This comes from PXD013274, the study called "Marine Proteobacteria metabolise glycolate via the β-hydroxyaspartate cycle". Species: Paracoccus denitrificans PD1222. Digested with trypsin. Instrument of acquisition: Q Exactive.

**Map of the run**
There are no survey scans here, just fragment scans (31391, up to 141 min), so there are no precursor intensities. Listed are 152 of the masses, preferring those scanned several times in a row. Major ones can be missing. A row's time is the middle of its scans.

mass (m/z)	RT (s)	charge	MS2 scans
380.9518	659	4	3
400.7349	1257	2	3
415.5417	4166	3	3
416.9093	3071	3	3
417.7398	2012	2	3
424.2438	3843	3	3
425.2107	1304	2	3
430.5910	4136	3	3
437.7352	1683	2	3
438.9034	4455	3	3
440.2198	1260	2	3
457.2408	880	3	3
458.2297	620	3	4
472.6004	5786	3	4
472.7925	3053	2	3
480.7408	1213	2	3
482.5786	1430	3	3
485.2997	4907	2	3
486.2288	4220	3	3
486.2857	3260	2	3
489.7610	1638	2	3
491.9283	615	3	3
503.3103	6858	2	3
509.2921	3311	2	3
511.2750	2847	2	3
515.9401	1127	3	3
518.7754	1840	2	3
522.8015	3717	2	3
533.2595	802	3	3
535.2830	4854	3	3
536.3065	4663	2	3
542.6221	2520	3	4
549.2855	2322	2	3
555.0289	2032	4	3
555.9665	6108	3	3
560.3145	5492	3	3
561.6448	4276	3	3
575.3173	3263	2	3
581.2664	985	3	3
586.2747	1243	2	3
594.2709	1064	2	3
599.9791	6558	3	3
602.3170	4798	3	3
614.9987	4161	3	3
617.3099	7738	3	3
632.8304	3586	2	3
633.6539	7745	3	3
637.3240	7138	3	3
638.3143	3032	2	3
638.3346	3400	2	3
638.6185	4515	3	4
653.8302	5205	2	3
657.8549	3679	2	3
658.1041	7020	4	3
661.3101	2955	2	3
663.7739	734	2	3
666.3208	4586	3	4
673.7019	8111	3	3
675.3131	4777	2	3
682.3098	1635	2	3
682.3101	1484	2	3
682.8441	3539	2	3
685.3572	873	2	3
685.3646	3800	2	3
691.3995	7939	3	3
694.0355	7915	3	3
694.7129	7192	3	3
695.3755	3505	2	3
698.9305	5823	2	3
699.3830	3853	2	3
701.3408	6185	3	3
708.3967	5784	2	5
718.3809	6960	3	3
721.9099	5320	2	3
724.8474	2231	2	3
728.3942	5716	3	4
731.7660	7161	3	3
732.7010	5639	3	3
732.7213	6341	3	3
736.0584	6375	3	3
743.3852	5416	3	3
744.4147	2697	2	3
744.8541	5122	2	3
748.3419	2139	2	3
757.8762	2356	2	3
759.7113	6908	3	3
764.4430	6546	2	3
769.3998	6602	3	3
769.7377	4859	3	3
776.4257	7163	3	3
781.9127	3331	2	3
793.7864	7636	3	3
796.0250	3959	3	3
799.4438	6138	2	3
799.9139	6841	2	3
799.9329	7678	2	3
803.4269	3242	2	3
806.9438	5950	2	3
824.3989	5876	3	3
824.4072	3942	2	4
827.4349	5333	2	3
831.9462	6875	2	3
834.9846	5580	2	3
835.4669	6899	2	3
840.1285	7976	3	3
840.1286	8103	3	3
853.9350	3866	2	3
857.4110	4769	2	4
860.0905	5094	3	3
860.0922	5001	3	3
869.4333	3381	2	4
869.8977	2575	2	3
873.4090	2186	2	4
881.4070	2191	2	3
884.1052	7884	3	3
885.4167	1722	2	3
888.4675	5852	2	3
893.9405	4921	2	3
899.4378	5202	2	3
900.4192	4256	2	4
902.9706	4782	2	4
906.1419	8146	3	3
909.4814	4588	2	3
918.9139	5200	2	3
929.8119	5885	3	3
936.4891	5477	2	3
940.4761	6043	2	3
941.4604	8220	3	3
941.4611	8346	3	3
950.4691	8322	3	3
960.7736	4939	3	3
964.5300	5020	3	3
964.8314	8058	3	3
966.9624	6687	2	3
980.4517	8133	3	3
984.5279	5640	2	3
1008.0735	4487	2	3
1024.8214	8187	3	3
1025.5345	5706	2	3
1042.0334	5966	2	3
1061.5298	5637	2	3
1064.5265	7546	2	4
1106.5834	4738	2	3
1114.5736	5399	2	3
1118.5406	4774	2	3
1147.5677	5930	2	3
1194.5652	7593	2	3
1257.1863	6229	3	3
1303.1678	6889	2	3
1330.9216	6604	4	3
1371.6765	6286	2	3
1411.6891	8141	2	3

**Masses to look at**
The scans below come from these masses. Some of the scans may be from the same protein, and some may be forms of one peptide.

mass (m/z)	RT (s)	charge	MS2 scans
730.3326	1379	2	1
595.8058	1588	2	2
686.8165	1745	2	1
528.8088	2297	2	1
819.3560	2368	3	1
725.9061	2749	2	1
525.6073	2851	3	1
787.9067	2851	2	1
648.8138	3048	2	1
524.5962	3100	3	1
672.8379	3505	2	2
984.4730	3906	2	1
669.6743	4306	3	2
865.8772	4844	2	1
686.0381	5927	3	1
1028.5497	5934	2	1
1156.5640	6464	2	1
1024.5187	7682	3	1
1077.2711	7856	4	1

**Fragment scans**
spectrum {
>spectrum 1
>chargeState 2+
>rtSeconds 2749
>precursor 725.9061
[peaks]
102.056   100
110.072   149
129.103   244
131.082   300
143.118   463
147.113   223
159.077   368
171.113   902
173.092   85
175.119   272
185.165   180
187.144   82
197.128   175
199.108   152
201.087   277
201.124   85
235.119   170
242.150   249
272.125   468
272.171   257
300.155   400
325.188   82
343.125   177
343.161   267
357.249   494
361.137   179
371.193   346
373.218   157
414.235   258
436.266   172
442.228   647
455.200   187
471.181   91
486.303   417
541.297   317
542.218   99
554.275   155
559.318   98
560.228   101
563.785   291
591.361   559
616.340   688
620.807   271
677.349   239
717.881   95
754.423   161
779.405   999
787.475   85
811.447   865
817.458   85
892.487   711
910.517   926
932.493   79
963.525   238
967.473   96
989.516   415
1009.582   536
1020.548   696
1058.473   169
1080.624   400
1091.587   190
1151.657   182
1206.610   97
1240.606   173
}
Peak identities:
| m/z | ion |
|---|---|
| 147.113 | y1 +K |
| 357.249 | y3 +PL |
| 591.361 | y5 +PH |
| 754.423 | y6 +Y |
| 811.447 | y7 +G |
| 910.517 | y8 +V |
| 1009.582 | y9 +V |
| 1080.624 | y10 +A |
| 1151.657 | y11 +A |
| 171.113 | b2 +VA |
| 300.155 | b3 +E |
| 371.193 | b4 +A |
| 442.228 | b5 +A |
| 541.297 | b6 +V |
| 129.103 | y1-H2O |
| 143.118 | a2 |
| 414.235 | a5 |
| 242.150 | AAV internal |
| 272.125 | AEA internal |
| 343.161 | AEAA internal |
| 102.056 | immonium E |
| 110.072 | immonium H |
Ranking:
#1 VAEAAVVGYPHPLK, probability 0.99
Protein: Acetyl-coenzyme A synthetase (acsA, A1BAR9)
Probably co-isolated: SASDAGALYGSVTPR (2+), giving b2 159.077, y1 175.119, y2 272.171, b4 361.137, y3 373.218, y5 559.318, b7 560.228, y6 616.340, y7 779.405, y8 892.487, y9 963.525, y10 1020.548, y11 1091.587, y12 1206.610

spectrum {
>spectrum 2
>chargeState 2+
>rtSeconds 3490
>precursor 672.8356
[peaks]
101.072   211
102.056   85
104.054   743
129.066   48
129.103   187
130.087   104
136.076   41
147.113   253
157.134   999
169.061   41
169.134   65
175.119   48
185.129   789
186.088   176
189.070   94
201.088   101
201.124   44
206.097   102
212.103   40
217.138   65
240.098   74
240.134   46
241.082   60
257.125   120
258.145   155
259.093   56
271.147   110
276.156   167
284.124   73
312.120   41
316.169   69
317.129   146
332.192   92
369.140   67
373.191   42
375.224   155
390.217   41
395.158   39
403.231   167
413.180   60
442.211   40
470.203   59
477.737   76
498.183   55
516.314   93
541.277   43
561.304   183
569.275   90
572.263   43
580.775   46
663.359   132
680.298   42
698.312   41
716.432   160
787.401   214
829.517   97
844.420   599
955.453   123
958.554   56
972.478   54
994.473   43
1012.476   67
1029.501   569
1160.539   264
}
Peak identities:
| m/z | ion |
|---|---|
| 147.113 | y1 +K |
| 276.156 | y2 +E |
| 375.224 | y3 +V |
| 561.304 | y4 +W |
| 787.401 | y6 +PE |
| 844.420 | y7 +G |
| 972.478 | y8 +Q |
| 1029.501 | y9 +G |
| 1160.539 | y10 +M |
| 580.775 | y10^2 |
| 185.129 | b2 +AL |
| 316.169 | b3 +M |
| 373.191 | b4 +G |
| 129.103 | y1-H2O |
| 130.087 | y1-NH3 |
| 258.145 | y2-H2O |
| 955.453 | y8-NH3 |
| 477.737 | y8-H2O^2 |
| 1012.476 | y9-NH3 |
| 572.263 | y10-NH3^2 |
| 157.134 | a2 |
| 189.070 | MG internal |
| 284.124 | GPE internal |
| 317.129 | MGQ internal |
| 413.180 | PEW internal |
| 470.203 | GPEW internal |
| 101.072 | immonium Q |
| 102.056 | immonium E |
| 104.054 | immonium M |
Ranking:
#1 ALMGQGPEWVEK, probability 0.99
Protein: Acetyl-coenzyme A synthetase (acsA, A1BAR9)
Probably co-isolated: QGAEELSLIAGQK (2+), giving b2 186.088, b3 257.125, y3 332.192, y4 403.231, y5 516.314, y7 716.432, y8 829.517, y9 958.554

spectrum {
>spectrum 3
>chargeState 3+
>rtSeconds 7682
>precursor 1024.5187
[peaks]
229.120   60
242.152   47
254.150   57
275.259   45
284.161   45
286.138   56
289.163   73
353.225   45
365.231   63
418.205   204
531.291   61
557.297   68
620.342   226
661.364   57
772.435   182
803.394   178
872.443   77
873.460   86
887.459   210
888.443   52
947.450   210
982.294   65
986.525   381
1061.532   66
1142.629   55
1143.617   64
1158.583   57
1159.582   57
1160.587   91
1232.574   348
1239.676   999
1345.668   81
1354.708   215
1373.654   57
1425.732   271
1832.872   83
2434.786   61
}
Peak identities:
| m/z | ion |
|---|---|
| 289.163 | y2 +NR |
| 418.205 | y3 +E |
| 531.291 | y4 +I |
| 772.435 | y6 +QL |
| 887.459 | y7 +D |
| 986.525 | y8 +V |
| 1142.629 | y10 +GV |
| 1239.676 | y11 +P |
| 620.342 | y11^2 |
| 1354.708 | y12 +D |
| 1425.732 | y13 +A |
| 557.297 | b5 |
| 947.450 | b9 |
| 1232.574 | b12 +LGD |
| 1345.668 | b13 +I |
| 1832.872 | b18 |
| 229.120 | DI internal |
| 242.152 | QL internal |
| 254.150 | PGV internal |
| 286.138 | LGD internal |
Ranking:
#1 KIAEDDFGALGDISTLADPGVVDQLIENR, probability 0.99
Protein: Acetyl-coenzyme A synthetase (acsA, A1BAR9)

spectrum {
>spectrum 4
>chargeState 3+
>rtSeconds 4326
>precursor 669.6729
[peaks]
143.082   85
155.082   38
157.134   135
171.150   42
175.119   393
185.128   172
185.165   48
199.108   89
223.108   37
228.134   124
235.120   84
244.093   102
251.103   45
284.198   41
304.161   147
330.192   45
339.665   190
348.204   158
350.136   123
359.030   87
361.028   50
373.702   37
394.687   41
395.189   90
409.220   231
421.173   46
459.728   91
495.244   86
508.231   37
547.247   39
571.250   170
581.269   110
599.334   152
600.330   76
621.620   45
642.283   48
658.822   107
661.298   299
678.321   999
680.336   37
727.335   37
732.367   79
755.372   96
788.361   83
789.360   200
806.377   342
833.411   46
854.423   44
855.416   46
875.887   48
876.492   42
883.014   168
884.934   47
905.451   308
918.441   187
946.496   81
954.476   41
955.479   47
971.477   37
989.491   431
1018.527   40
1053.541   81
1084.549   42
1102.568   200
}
Peak identities:
| m/z | ion |
|---|---|
| 175.119 | y1 +R |
| 409.220 | y3 +YA |
| 581.269 | y5 +GD |
| 678.321 | y6 +P |
| 339.665 | y6^2 |
| 806.377 | y7 +Q |
| 905.451 | y8 +V |
| 1018.527 | y9 +L |
| 235.120 | b2 +HP |
| 348.204 | b3 +I |
| 599.334 | b6 +PPG |
| 373.702 | b7^2 +F |
| 918.441 | b9 +GD |
| 459.728 | b9^2 |
| 989.491 | b10 +A |
| 495.244 | b10^2 |
| 1102.568 | b11 +L |
| 661.298 | y6-NH3 |
| 788.361 | y7-H2O |
| 789.360 | y7-NH3 |
| 394.687 | y7-H2O^2 |
| 330.192 | b3-H2O |
| 971.477 | b10-H2O |
| 1084.549 | b11-H2O |
| 155.082 | PG internal |
| 157.134 | AL-CO internal |
| 185.128 | AL internal |
| 228.134 | VQ internal |
| 244.093 | GDA internal |
| 284.198 | ALV internal |
| 350.136 | DYA internal |
| 571.250 | PPGFGD internal |
Ranking:
#1 HPIPPGFGDALVQPGDYAR, probability 0.99
Protein: Acetyl-coenzyme A synthetase (acsA, A1BAR9)

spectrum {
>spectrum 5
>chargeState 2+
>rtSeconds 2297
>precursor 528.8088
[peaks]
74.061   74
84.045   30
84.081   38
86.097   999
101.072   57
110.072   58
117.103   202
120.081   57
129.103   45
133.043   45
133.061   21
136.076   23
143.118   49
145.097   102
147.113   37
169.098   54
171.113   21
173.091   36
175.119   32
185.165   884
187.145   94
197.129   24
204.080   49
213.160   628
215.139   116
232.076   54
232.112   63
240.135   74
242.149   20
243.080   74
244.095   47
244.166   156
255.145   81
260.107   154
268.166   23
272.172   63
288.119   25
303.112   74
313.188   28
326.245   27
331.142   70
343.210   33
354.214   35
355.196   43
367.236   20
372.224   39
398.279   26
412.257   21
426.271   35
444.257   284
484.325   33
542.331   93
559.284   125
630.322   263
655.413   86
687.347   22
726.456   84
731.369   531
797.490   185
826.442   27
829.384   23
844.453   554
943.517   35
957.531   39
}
Peak identities:
| m/z | ion |
|---|---|
| 175.119 | y1 +R |
| 272.172 | y2 +P |
| 343.210 | y3 +A |
| 444.257 | y4 +T |
| 559.284 | y5 +D |
| 630.322 | y6 +A |
| 731.369 | y7 +T |
| 844.453 | y8 +I |
| 943.517 | y9 +V |
| 213.160 | b2 +LV |
| 326.245 | b3 +I |
| 255.145 | y2-NH3 |
| 826.442 | y8-H2O |
| 185.165 | a2 |
| 145.097 | TA-CO internal |
| 169.098 | AP internal |
| 173.091 | TA internal |
| 187.145 | IT-CO internal |
| 197.129 | IT-H2O internal |
| 215.139 | IT internal |
| 288.119 | TAD internal |
| 74.061 | immonium T |
| 86.097 | immonium L/I |
Ranking:
#1 LVITADTAPR, probability 0.99
Protein: Acetyl-coenzyme A synthetase (acsA, A1BAR9)
Probably co-isolated: VC[Carbamidomethyl]AALGIQPK (2+), giving y1 147.113, y2 244.166, b2 260.107, b3 331.142, y3 372.224, y5 542.331, y6 655.413, y7 726.456, y8 797.490

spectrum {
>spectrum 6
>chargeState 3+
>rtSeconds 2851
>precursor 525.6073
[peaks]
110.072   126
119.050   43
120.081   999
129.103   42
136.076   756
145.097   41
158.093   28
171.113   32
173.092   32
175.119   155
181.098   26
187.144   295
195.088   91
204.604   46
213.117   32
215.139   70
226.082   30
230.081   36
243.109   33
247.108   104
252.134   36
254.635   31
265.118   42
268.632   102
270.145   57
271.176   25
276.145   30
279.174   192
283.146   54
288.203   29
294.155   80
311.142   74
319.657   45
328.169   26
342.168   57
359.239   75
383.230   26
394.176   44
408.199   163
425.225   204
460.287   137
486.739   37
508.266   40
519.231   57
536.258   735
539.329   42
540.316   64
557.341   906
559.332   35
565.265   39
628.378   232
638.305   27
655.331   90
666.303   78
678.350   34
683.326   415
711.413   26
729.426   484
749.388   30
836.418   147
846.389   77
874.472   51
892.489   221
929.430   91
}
Peak identities:
| m/z | ion |
|---|---|
| 175.119 | y1 +R |
| 288.203 | y2 +I |
| 359.239 | y3 +A |
| 460.287 | y4 +T |
| 557.341 | y5 +P |
| 279.174 | y5^2 |
| 628.378 | y6 +A |
| 729.426 | y7 +T |
| 892.489 | y8 +Y |
| 195.088 | b2 +HG |
| 294.155 | b3 +V |
| 408.199 | b4 +N |
| 204.604 | b4^2 |
| 536.258 | b5 +Q |
| 268.632 | b5^2 |
| 683.326 | b6 +F |
| 342.168 | b6^2 |
| 846.389 | b7 +Y |
| 158.093 | y1-NH3 |
| 271.176 | y2-NH3 |
| 539.329 | y5-H2O |
| 540.316 | y5-NH3 |
| 711.413 | y7-H2O |
| 874.472 | y8-H2O |
| 276.145 | b3-H2O |
| 519.231 | b5-NH3 |
| 666.303 | b6-NH3 |
| 929.430 | b8-H2O |
| 508.266 | a5 |
| 655.331 | a6 |
| 145.097 | TA-CO internal |
| 173.092 | TA internal |
| 243.109 | NQ internal |
| 247.108 | YT-H2O internal |
| 252.134 | TAP-H2O internal |
| 265.118 | YT internal |
| 270.145 | TAP internal |
| 283.146 | FY-CO internal |
| 311.142 | FY internal |
| 383.230 | PTAI internal |
| 110.072 | immonium H |
| 120.081 | immonium F |
| 136.076 | immonium Y |
Ranking:
#1 HGVNQFYTAPTAIR, probability 0.99
Protein: Acetyl-coenzyme A synthetase (acsA, A1BAR9)
Probably co-isolated: TLSALSAEMK (2+), giving b2 215.139, y5 565.265, y6 678.350, y7 749.388, y8 836.418

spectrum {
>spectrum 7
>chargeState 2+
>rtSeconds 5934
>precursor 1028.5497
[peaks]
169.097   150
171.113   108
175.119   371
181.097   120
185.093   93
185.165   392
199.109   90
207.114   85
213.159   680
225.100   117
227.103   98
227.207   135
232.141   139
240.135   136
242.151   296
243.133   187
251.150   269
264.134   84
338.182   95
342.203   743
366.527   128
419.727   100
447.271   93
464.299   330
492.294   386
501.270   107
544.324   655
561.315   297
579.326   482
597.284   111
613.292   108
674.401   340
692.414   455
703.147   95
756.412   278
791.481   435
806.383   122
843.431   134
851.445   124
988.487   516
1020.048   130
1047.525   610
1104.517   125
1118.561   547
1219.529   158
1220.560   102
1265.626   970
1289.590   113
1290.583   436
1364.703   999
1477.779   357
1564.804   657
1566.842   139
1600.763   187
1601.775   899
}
Peak identities:
| m/z | ion |
|---|---|
| 175.119 | y1 +R |
| 544.324 | y5 |
| 756.412 | y7 +PD |
| 843.431 | y8 +S |
| 1047.525 | y10 +GF |
| 1118.561 | y11 +A |
| 1265.626 | y12 +F |
| 1364.703 | y13 +V |
| 1477.779 | y14 +I |
| 1564.804 | y15 +S |
| 851.445 | y16^2 +H |
| 171.113 | b2 +IG |
| 242.151 | b3 +A |
| 492.294 | b5 +IH |
| 579.326 | b6 +S |
| 692.414 | b7 +I |
| 791.481 | b8 +V |
| 561.315 | b6-H2O |
| 674.401 | b7-H2O |
| 464.299 | a5 |
| 1020.048 | prec-NH3^2 |
| 185.093 | SP internal |
| 185.165 | IV-CO internal |
| 213.159 | IV internal |
| 225.100 | HS internal |
| 251.150 | IH internal |
| 338.182 | IHS internal |
Ranking:
#1 IGAIHSIVFAGFSPDALANR, probability 0.99
Protein: Acetyl-coenzyme A synthetase (acsA, A1BAR9)

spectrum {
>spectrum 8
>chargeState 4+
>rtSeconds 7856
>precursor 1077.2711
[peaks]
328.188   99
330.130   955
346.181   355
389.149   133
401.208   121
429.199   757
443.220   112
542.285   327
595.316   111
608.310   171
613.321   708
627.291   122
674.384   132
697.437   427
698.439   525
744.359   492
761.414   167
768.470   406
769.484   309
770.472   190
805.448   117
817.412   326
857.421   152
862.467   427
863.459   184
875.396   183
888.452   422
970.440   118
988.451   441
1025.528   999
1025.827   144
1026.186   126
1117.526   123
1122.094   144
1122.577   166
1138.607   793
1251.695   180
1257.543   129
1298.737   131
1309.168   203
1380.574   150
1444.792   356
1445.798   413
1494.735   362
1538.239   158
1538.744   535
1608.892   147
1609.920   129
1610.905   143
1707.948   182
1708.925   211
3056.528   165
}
Peak identities:
| m/z | ion |
|---|---|
| 674.384 | y7 |
| 761.414 | y8 +S |
| 862.467 | y9 +T |
| 1025.528 | y10 +Y |
| 1138.607 | y11 +L |
| 1251.695 | y12 +I |
| 1608.892 | y15 +PLF |
| 1494.735 | y27^2 |
| 1538.239 | y28^2 +S |
| 1025.827 | y28^3 |
| 330.130 | b3 +DVD |
| 429.199 | b4 +V |
| 542.285 | b5 +L |
| 613.321 | b6 +A |
| 744.359 | b7 +M |
| 875.396 | b8 +M |
| 595.316 | b6-H2O |
| 328.188 | DVL internal |
| 389.149 | MEQ internal |
| 1538.744 | y28^2 isotope |
Ranking:
#1 DVDVLAMMEQVSPDC[Carbamidomethyl]PPRPMNAEDPLFILYTSGSTGKPK, probability 0.90
Protein: Acetyl-coenzyme A synthetase (acsA, A1BAR9)

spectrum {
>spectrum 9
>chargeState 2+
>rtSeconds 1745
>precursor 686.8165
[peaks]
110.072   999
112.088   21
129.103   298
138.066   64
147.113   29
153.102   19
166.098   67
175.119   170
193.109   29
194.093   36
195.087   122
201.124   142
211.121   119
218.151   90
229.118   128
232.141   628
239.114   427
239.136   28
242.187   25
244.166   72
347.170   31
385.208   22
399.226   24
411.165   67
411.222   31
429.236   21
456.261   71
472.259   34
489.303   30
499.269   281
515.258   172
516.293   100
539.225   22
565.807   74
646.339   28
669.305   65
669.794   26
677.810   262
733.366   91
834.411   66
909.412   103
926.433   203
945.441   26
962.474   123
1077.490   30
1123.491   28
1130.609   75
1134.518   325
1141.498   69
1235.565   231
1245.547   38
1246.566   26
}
Peak identities:
| m/z | ion |
|---|---|
| 175.119 | y1 +R |
| 232.141 | y2 +G |
| 347.170 | y3 +D |
| 646.339 | y5 +WI |
| 733.366 | y6 +S |
| 834.411 | y7 +T |
| 962.474 | y8 +Q |
| 1077.490 | y9 +D |
| 1134.518 | y10 +G |
| 1235.565 | y11 +T |
| 239.114 | b2 +HT |
| 411.165 | b4 +GD |
| 539.225 | b5 +Q |
| 1141.498 | b10 |
| 945.441 | y8-NH3 |
| 1123.491 | b10-H2O |
| 211.121 | a2 |
| 677.810 | prec-H2O^2 |
| 201.124 | ID-CO internal |
| 229.118 | ID internal |
| 110.072 | immonium H |
| 112.088 | immonium R-NH3 |
Ranking:
#1 HTGDQTSWIDGR, probability 0.99
Protein: Acetyl-coenzyme A synthetase (acsA, A1BAR9)

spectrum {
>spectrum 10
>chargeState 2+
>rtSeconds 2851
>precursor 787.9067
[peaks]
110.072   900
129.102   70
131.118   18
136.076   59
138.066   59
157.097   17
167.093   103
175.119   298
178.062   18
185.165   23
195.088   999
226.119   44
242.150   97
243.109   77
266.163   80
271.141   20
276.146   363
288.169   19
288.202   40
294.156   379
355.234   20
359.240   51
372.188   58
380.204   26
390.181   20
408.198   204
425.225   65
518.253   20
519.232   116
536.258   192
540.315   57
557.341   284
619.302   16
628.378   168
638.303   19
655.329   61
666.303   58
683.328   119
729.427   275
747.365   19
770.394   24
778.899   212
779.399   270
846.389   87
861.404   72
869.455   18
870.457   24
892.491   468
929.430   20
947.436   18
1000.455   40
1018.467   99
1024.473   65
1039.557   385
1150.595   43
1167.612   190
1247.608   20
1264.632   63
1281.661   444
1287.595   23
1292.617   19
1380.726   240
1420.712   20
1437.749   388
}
The same neutral mass as scan 6, in a different charge state and at about the same time. Recurring here: that scan's b7, y1, y2, y3, y5, y6, y7 and y8.
Peak identities:
| m/z | ion |
|---|---|
| 175.119 | y1 +R |
| 288.202 | y2 +I |
| 359.240 | y3 +A |
| 557.341 | y5 +PT |
| 628.378 | y6 +A |
| 729.427 | y7 +T |
| 892.491 | y8 +Y |
| 1039.557 | y9 +F |
| 1167.612 | y10 +Q |
| 1281.661 | y11 +N |
| 1380.726 | y12 +V |
| 1437.749 | y13 +G |
| 195.088 | b2 +HG |
| 294.156 | b3 +V |
| 408.198 | b4 +N |
| 536.258 | b5 +Q |
| 683.328 | b6 +F |
| 846.389 | b7 +Y |
| 947.436 | b8 +T |
| 1018.467 | b9 +A |
| 540.315 | y5-NH3 |
| 1150.595 | y10-NH3 |
| 1264.632 | y11-NH3 |
| 1420.712 | y13-NH3 |
| 276.146 | b3-H2O |
| 519.232 | b5-NH3 |
| 666.303 | b6-NH3 |
| 929.430 | b8-H2O |
| 1000.455 | b9-H2O |
| 167.093 | a2 |
| 266.163 | a3 |
| 380.204 | a4 |
| 655.329 | a6 |
| 778.899 | prec-H2O^2 |
| 779.399 | prec-NH3^2 |
| 129.102 | GV-CO internal |
| 157.097 | GV internal |
| 243.109 | NQ internal |
| 271.141 | GVN internal |
| 110.072 | immonium H |
| 136.076 | immonium Y |
Ranking:
#1 HGVNQFYTAPTAIR, probability 0.99
Protein: Acetyl-coenzyme A synthetase (acsA, A1BAR9)
Probably co-isolated: IQIVGHTDSTGSAAYNQDLSER (3+), giving b2 242.150, b3 355.234, y5 619.302, y6 747.365, y7 861.404, y8 1024.473

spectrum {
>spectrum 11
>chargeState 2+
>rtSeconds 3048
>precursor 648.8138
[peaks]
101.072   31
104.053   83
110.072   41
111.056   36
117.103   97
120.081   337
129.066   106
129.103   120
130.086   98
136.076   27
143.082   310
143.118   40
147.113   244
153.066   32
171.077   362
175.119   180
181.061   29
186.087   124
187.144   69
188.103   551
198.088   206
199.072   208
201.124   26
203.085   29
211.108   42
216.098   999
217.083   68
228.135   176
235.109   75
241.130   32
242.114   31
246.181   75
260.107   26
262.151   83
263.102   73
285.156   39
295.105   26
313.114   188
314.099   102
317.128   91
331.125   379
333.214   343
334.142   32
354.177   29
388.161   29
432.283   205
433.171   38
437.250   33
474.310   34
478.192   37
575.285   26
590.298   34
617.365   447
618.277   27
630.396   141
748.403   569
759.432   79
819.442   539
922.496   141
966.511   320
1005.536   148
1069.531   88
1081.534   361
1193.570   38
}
Peak identities:
| m/z | ion |
|---|---|
| 147.113 | y1 +K |
| 246.181 | y2 +V |
| 333.214 | y3 +S |
| 432.283 | y4 +V |
| 617.365 | y6 +GQ |
| 748.403 | y7 +M |
| 819.442 | y8 +A |
| 966.511 | y9 +F |
| 1081.534 | y10 +D |
| 216.098 | b2 +NT |
| 331.125 | b3 +D |
| 478.192 | b4 +F |
| 129.103 | y1-H2O |
| 130.086 | y1-NH3 |
| 198.088 | b2-H2O |
| 199.072 | b2-NH3 |
| 313.114 | b3-H2O |
| 314.099 | b3-NH3 |
| 188.103 | a2 |
| 186.087 | GQ internal |
| 203.085 | AM internal |
| 217.083 | TD internal |
| 228.135 | QV internal |
| 235.109 | DF-CO internal |
| 260.107 | AMG internal |
| 263.102 | DF internal |
| 285.156 | GQV internal |
| 317.128 | MGQ internal |
| 334.142 | DFA internal |
| 101.072 | immonium Q |
| 104.053 | immonium M |
| 120.081 | immonium F |
Ranking:
#1 NTDFAMGQVSVK, probability 0.99
Protein: Acetyl-coenzyme A synthetase (acsA, A1BAR9)

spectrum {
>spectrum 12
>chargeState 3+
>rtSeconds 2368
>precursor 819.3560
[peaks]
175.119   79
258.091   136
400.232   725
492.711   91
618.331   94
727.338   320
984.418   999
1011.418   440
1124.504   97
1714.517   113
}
Peak identities:
| m/z | ion |
|---|---|
| 175.119 | y1 +R |
| 400.232 | y4 +PAG |
| 727.338 | y7 +PDD |
| 984.418 | y9 +PC[Carbamidomethyl] |
| 492.711 | y9^2 |
| 1011.418 | b10 |
| 1124.504 | b11 +I |
| 258.091 | PC[Carbamidomethyl] internal |
Ranking:
#1 SLNHDNDSGAIGAGYPC[Carbamidomethyl]PDDPAGR, probability 0.90
Protein: Rhamnosyl transferase (Pden_0752, A1B020)

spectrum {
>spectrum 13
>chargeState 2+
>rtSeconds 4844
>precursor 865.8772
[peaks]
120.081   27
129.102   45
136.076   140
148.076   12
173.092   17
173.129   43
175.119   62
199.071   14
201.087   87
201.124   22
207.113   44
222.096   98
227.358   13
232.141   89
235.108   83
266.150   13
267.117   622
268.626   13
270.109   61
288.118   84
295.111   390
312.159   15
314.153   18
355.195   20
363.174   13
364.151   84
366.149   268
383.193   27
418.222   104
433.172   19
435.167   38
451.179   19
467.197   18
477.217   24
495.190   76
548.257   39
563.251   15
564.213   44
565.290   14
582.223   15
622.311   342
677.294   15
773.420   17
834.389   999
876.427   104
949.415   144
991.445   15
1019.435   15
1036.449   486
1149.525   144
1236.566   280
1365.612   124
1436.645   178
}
Peak identities:
| m/z | ion |
|---|---|
| 175.119 | y1 +R |
| 232.141 | y2 +G |
| 418.222 | y3 +W |
| 565.290 | y4 +F |
| 622.311 | y5 +G |
| 834.389 | y7 +PD |
| 949.415 | y8 +D |
| 1036.449 | y9 +S |
| 1149.525 | y10 +I |
| 1236.566 | y11 +S |
| 1365.612 | y12 +E |
| 1436.645 | y13 +A |
| 295.111 | b2 +MY |
| 366.149 | b3 +A |
| 495.190 | b4 +E |
| 582.223 | b5 +S |
| 548.257 | y4-NH3 |
| 564.213 | b5-H2O |
| 677.294 | b6-H2O |
| 267.117 | a2 |
| 467.197 | a4 |
| 173.092 | AE-CO internal |
| 173.129 | SI-CO internal |
| 201.087 | AE internal |
| 201.124 | SI internal |
| 207.113 | YA-CO internal |
| 235.108 | YA internal |
| 270.109 | PDG internal |
| 288.118 | AES internal |
| 364.151 | YAE internal |
| 120.081 | immonium F |
| 136.076 | immonium Y |
Ranking:
#1 MYAESISDPDGFWGR, probability 0.99
Protein: Acetyl-coenzyme A synthetase (acsA, A1BAR9)

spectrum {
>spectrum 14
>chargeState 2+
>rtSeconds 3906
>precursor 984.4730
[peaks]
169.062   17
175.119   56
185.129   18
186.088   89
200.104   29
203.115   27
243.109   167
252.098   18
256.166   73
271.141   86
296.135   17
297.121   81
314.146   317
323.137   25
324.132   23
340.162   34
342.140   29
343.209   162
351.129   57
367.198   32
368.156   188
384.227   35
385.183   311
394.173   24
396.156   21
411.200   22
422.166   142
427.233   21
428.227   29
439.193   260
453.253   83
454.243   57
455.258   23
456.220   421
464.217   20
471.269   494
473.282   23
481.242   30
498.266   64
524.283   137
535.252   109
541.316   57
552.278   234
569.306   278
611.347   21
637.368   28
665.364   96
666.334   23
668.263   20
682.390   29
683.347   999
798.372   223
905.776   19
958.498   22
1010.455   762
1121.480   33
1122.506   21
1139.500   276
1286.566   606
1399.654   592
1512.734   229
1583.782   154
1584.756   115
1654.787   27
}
Peak identities:
| m/z | ion |
|---|---|
| 175.119 | y1 +R |
| 343.209 | y3 +PA |
| 471.269 | y4 +Q |
| 683.347 | y6 +PD |
| 798.372 | y7 +D |
| 1010.455 | y9 +PD |
| 1139.500 | y10 +E |
| 1286.566 | y11 +F |
| 1399.654 | y12 +I |
| 1512.734 | y13 +I |
| 1583.782 | y14 +A |
| 186.088 | b2 +AN |
| 314.146 | b3 +Q |
| 385.183 | b4 +A |
| 456.220 | b5 +A |
| 569.306 | b6 +I |
| 682.390 | b7 +I |
| 958.498 | b9 +FE |
| 454.243 | y4-NH3 |
| 1121.480 | y10-H2O |
| 169.062 | b2-NH3 |
| 296.135 | b3-H2O |
| 297.121 | b3-NH3 |
| 368.156 | b4-NH3 |
| 439.193 | b5-NH3 |
| 552.278 | b6-NH3 |
| 665.364 | b7-NH3 |
| 428.227 | a5 |
| 185.129 | AI internal |
| 200.104 | QA internal |
| 243.109 | NQ internal |
| 256.166 | AAI internal |
| 271.141 | QAA internal |
| 384.227 | QAAI internal |
Ranking:
#1 ANQAAIIFEPDDPDQPAR, probability 0.99
Protein: Acetyl-coenzyme A synthetase (acsA, A1BAR9)

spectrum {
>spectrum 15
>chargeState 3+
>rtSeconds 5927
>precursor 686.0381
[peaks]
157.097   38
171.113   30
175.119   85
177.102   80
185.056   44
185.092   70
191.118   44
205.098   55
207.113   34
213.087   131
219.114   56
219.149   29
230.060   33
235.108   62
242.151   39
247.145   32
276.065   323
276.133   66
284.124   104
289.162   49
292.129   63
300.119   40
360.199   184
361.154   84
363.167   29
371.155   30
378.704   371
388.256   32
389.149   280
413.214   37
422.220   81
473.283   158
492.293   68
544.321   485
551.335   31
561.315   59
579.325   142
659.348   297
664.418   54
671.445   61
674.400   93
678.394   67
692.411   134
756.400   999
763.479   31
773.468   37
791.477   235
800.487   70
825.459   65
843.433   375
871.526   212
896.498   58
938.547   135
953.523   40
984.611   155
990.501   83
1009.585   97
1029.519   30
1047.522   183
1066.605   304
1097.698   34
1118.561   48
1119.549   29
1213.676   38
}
The same neutral mass as scan 7, in a different charge state and at about the same time. Shared peaks include scan 7's b7, b8, y1, y5, y7, y8, y10 and y11.
Peak identities:
| m/z | ion |
|---|---|
| 175.119 | y1 +R |
| 289.162 | y2 +N |
| 360.199 | y3 +A |
| 473.283 | y4 +L |
| 544.321 | y5 +A |
| 659.348 | y6 +D |
| 756.400 | y7 +P |
| 378.704 | y7^2 |
| 843.433 | y8 +S |
| 422.220 | y8^2 |
| 990.501 | y9 +F |
| 1047.522 | y10 +G |
| 1118.561 | y11 +A |
| 171.113 | b2 +IG |
| 242.151 | b3 +A |
| 492.293 | b5 +IH |
| 579.325 | b6 +S |
| 692.411 | b7 +I |
| 791.477 | b8 +V |
| 938.547 | b9 +F |
| 1009.585 | b10 +A |
| 1066.605 | b11 +G |
| 1213.676 | b12 +F |
| 413.214 | y8-H2O^2 |
| 1029.519 | y10-H2O |
| 561.315 | b6-H2O |
| 674.400 | b7-H2O |
| 773.468 | b8-H2O |
| 551.335 | a6 |
| 664.418 | a7 |
| 763.479 | a8 |
| 157.097 | SP-CO internal |
| 177.102 | GF-CO internal |
| 185.092 | SP internal |
| 191.118 | FA-CO internal |
| 205.098 | GF internal |
| 207.113 | FS-CO internal |
| 213.087 | PD internal |
| 219.114 | FA internal |
| 219.149 | VF-CO internal |
| 235.108 | FS internal |
| 247.145 | VF internal |
| 276.133 | FAG internal |
| 284.124 | PDA internal |
| 292.129 | GFS internal |
| 300.119 | SPD internal |
| 363.167 | AGFS internal |
| 371.155 | SPDA internal |
Ranking:
#1 IGAIHSIVFAGFSPDALANR, probability 0.99
Protein: Acetyl-coenzyme A synthetase (acsA, A1BAR9)
Probably co-isolated: C[Carbamidomethyl]DIIAEGIIAAVK (2+), giving b2 276.065, y4 388.256, b3 389.149, y7 671.445, y8 800.487, y9 871.526, y10 984.611, y11 1097.698

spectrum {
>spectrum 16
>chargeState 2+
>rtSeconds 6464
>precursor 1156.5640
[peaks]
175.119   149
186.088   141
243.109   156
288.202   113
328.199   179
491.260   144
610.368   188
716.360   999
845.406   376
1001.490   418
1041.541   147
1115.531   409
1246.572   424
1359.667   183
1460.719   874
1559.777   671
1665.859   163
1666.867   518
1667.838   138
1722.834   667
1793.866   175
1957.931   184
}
Peak identities:
| m/z | ion |
|---|---|
| 175.119 | y1 +R |
| 288.202 | y2 +L |
| 716.360 | y6 |
| 845.406 | y7 +E |
| 1001.490 | y9 +GV |
| 1115.531 | y10 +N |
| 1246.572 | y11 +M |
| 1359.667 | y12 +L |
| 1460.719 | y13 +T |
| 1559.777 | y14 +V |
| 1722.834 | y15 +Y |
| 1793.866 | y16 +A |
| 186.088 | b2 +GQ |
| 243.109 | b3 +G |
Ranking:
#1 GQGIYAYVTLMNGVEPSDELR, probability 0.99
Protein: Acetyl-coenzyme A synthetase (acsA, A1BAR9)

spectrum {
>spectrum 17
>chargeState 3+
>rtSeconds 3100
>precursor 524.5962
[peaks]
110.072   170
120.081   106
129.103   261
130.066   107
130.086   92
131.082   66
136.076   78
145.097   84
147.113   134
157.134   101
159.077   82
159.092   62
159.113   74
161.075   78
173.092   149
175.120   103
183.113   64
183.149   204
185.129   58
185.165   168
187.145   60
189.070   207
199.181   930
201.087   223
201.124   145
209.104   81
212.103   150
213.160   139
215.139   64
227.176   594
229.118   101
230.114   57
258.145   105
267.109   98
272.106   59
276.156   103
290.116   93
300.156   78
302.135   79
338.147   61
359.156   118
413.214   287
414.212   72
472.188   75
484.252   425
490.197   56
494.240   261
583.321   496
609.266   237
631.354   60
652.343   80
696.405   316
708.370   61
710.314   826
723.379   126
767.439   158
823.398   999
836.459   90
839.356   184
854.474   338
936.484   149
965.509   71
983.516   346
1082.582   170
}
Peak identities:
| m/z | ion |
|---|---|
| 147.113 | y1 +K |
| 276.156 | y2 +E |
| 413.214 | y3 +H |
| 484.252 | y4 +A |
| 583.321 | y5 +V |
| 696.405 | y6 +L |
| 767.439 | y7 +A |
| 854.474 | y8 +S |
| 983.516 | y9 +E |
| 1082.582 | y10 +V |
| 189.070 | b2 +MG |
| 290.116 | b3 +T |
| 490.197 | b5 +AE |
| 129.103 | y1-H2O |
| 130.086 | y1-NH3 |
| 258.145 | y2-H2O |
| 836.459 | y8-H2O |
| 965.509 | y9-H2O |
| 272.106 | b3-H2O |
| 472.188 | b5-H2O |
| 161.075 | a2 |
| 212.103 | GTA-H2O internal |
| 230.114 | GTA internal |
| 300.156 | AEV internal |
| 302.135 | TAE internal |
| 338.147 | AHE internal |
| 359.156 | GTAE internal |
| 110.072 | immonium H |
Ranking:
#1 MGTAEVESALVAHEK, probability 0.99
Protein: Acetyl-coenzyme A synthetase (acsA, A1BAR9)

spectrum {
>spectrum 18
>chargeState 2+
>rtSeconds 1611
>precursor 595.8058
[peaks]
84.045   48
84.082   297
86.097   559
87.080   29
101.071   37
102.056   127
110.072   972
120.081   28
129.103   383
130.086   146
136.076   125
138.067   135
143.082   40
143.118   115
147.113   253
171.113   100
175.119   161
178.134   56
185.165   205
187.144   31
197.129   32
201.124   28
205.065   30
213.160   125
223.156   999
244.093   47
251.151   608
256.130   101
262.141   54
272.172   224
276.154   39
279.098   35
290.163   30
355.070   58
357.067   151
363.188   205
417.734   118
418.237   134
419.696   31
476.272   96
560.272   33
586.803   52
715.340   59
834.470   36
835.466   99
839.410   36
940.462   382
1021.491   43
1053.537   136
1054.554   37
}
Peak identities:
| m/z | ion |
|---|---|
| 147.113 | y1 +K |
| 276.154 | y2 +E |
| 363.188 | y3 +S |
| 476.272 | y4 +L |
| 839.410 | y7 +YAE |
| 940.462 | y8 +T |
| 1053.537 | y9 +I |
| 251.151 | b2 +HI |
| 715.340 | b6 |
| 129.103 | y1-H2O |
| 130.086 | y1-NH3 |
| 223.156 | a2 |
| 586.803 | prec-H2O^2 |
| 201.124 | LS internal |
| 84.045 | immonium E-H2O |
| 84.082 | immonium K-NH3 |
| 86.097 | immonium L/I |
| 102.056 | immonium E |
| 110.072 | immonium H |
| 136.076 | immonium Y |
Ranking:
#1 HITYAELSEK, probability 0.99
Protein: Acetyl-coenzyme A synthetase (acsA, A1BAR9)

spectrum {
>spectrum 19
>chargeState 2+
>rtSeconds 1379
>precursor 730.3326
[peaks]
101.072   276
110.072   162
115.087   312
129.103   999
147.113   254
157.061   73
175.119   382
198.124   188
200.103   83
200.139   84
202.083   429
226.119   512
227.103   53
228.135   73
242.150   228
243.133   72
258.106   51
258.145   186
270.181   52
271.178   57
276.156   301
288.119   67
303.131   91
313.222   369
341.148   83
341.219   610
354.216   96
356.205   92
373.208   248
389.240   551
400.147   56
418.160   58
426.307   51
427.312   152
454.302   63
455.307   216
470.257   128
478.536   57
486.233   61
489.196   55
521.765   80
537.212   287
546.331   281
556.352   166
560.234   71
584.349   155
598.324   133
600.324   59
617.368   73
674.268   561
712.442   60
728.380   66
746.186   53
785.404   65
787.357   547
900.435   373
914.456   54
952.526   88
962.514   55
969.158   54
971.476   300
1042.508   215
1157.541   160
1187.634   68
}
Peak identities:
| m/z | ion |
|---|---|
| 175.119 | y1 +R |
| 537.212 | y4 +C[Carbamidomethyl]SD |
| 674.268 | y5 +H |
| 787.357 | y6 +L |
| 900.435 | y7 +L |
| 971.476 | y8 +A |
| 486.233 | y8^2 |
| 1042.508 | y9 +A |
| 521.765 | y9^2 |
| 1157.541 | y10 +D |
| 202.083 | b2 +SN |
| 303.131 | b3 +T |
| 418.160 | b4 +D |
| 489.196 | b5 +A |
| 560.234 | b6 +A |
| 400.147 | b4-H2O |
| 288.119 | TDA internal |
| 110.072 | immonium H |
Ranking:
#1 SNTDAALLHC[Carbamidomethyl]SDR, probability 0.99
Protein: Acetyl-coenzyme A synthetase (acsA, A1BAR9)

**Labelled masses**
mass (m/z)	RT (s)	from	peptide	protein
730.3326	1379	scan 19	SNTDAALLHC[Carbamidomethyl]SDR	acsA
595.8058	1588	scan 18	HITYAELSEK	acsA
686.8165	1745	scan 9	HTGDQTSWIDGR	acsA
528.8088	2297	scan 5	LVITADTAPR	acsA
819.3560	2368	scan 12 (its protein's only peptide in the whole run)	SLNHDNDSGAIGAGYPC[Carbamidomethyl]PDDPAGR	Rhamnosyl transferase (A1B020) (rests on one peptide)
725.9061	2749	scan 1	VAEAAVVGYPHPLK	acsA
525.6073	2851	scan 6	HGVNQFYTAPTAIR	acsA
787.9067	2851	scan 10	HGVNQFYTAPTAIR	acsA
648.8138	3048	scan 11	NTDFAMGQVSVK	acsA
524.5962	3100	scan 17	MGTAEVESALVAHEK	acsA
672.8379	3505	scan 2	ALMGQGPEWVEK	acsA
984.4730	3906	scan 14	ANQAAIIFEPDDPDQPAR	acsA
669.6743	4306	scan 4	HPIPPGFGDALVQPGDYAR	acsA
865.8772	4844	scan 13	MYAESISDPDGFWGR	acsA
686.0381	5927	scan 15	IGAIHSIVFAGFSPDALANR	acsA
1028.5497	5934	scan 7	IGAIHSIVFAGFSPDALANR	acsA
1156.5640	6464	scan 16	GQGIYAYVTLMNGVEPSDELR	acsA
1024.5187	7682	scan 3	KIAEDDFGALGDISTLADPGVVDQLIENR	acsA
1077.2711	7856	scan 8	DVDVLAMMEQVSPDC[Carbamidomethyl]PPRPMNAEDPLFILYTSGSTGKPK	acsA

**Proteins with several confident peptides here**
- Scans 1, 2, 3, 4, 5, 6, 7, 8, 9, 10, 11, 13, 14, 15, 16, 17, 18 and 19: 16 peptides of Acetyl-coenzyme A synthetase (acsA, A1BAR9). These scans cover residues 9-42, 58-69, 91-118, 157-176, 184-193, 202-214, 222-272, 349-374, 529-578 and 619-647 of its 651 residues.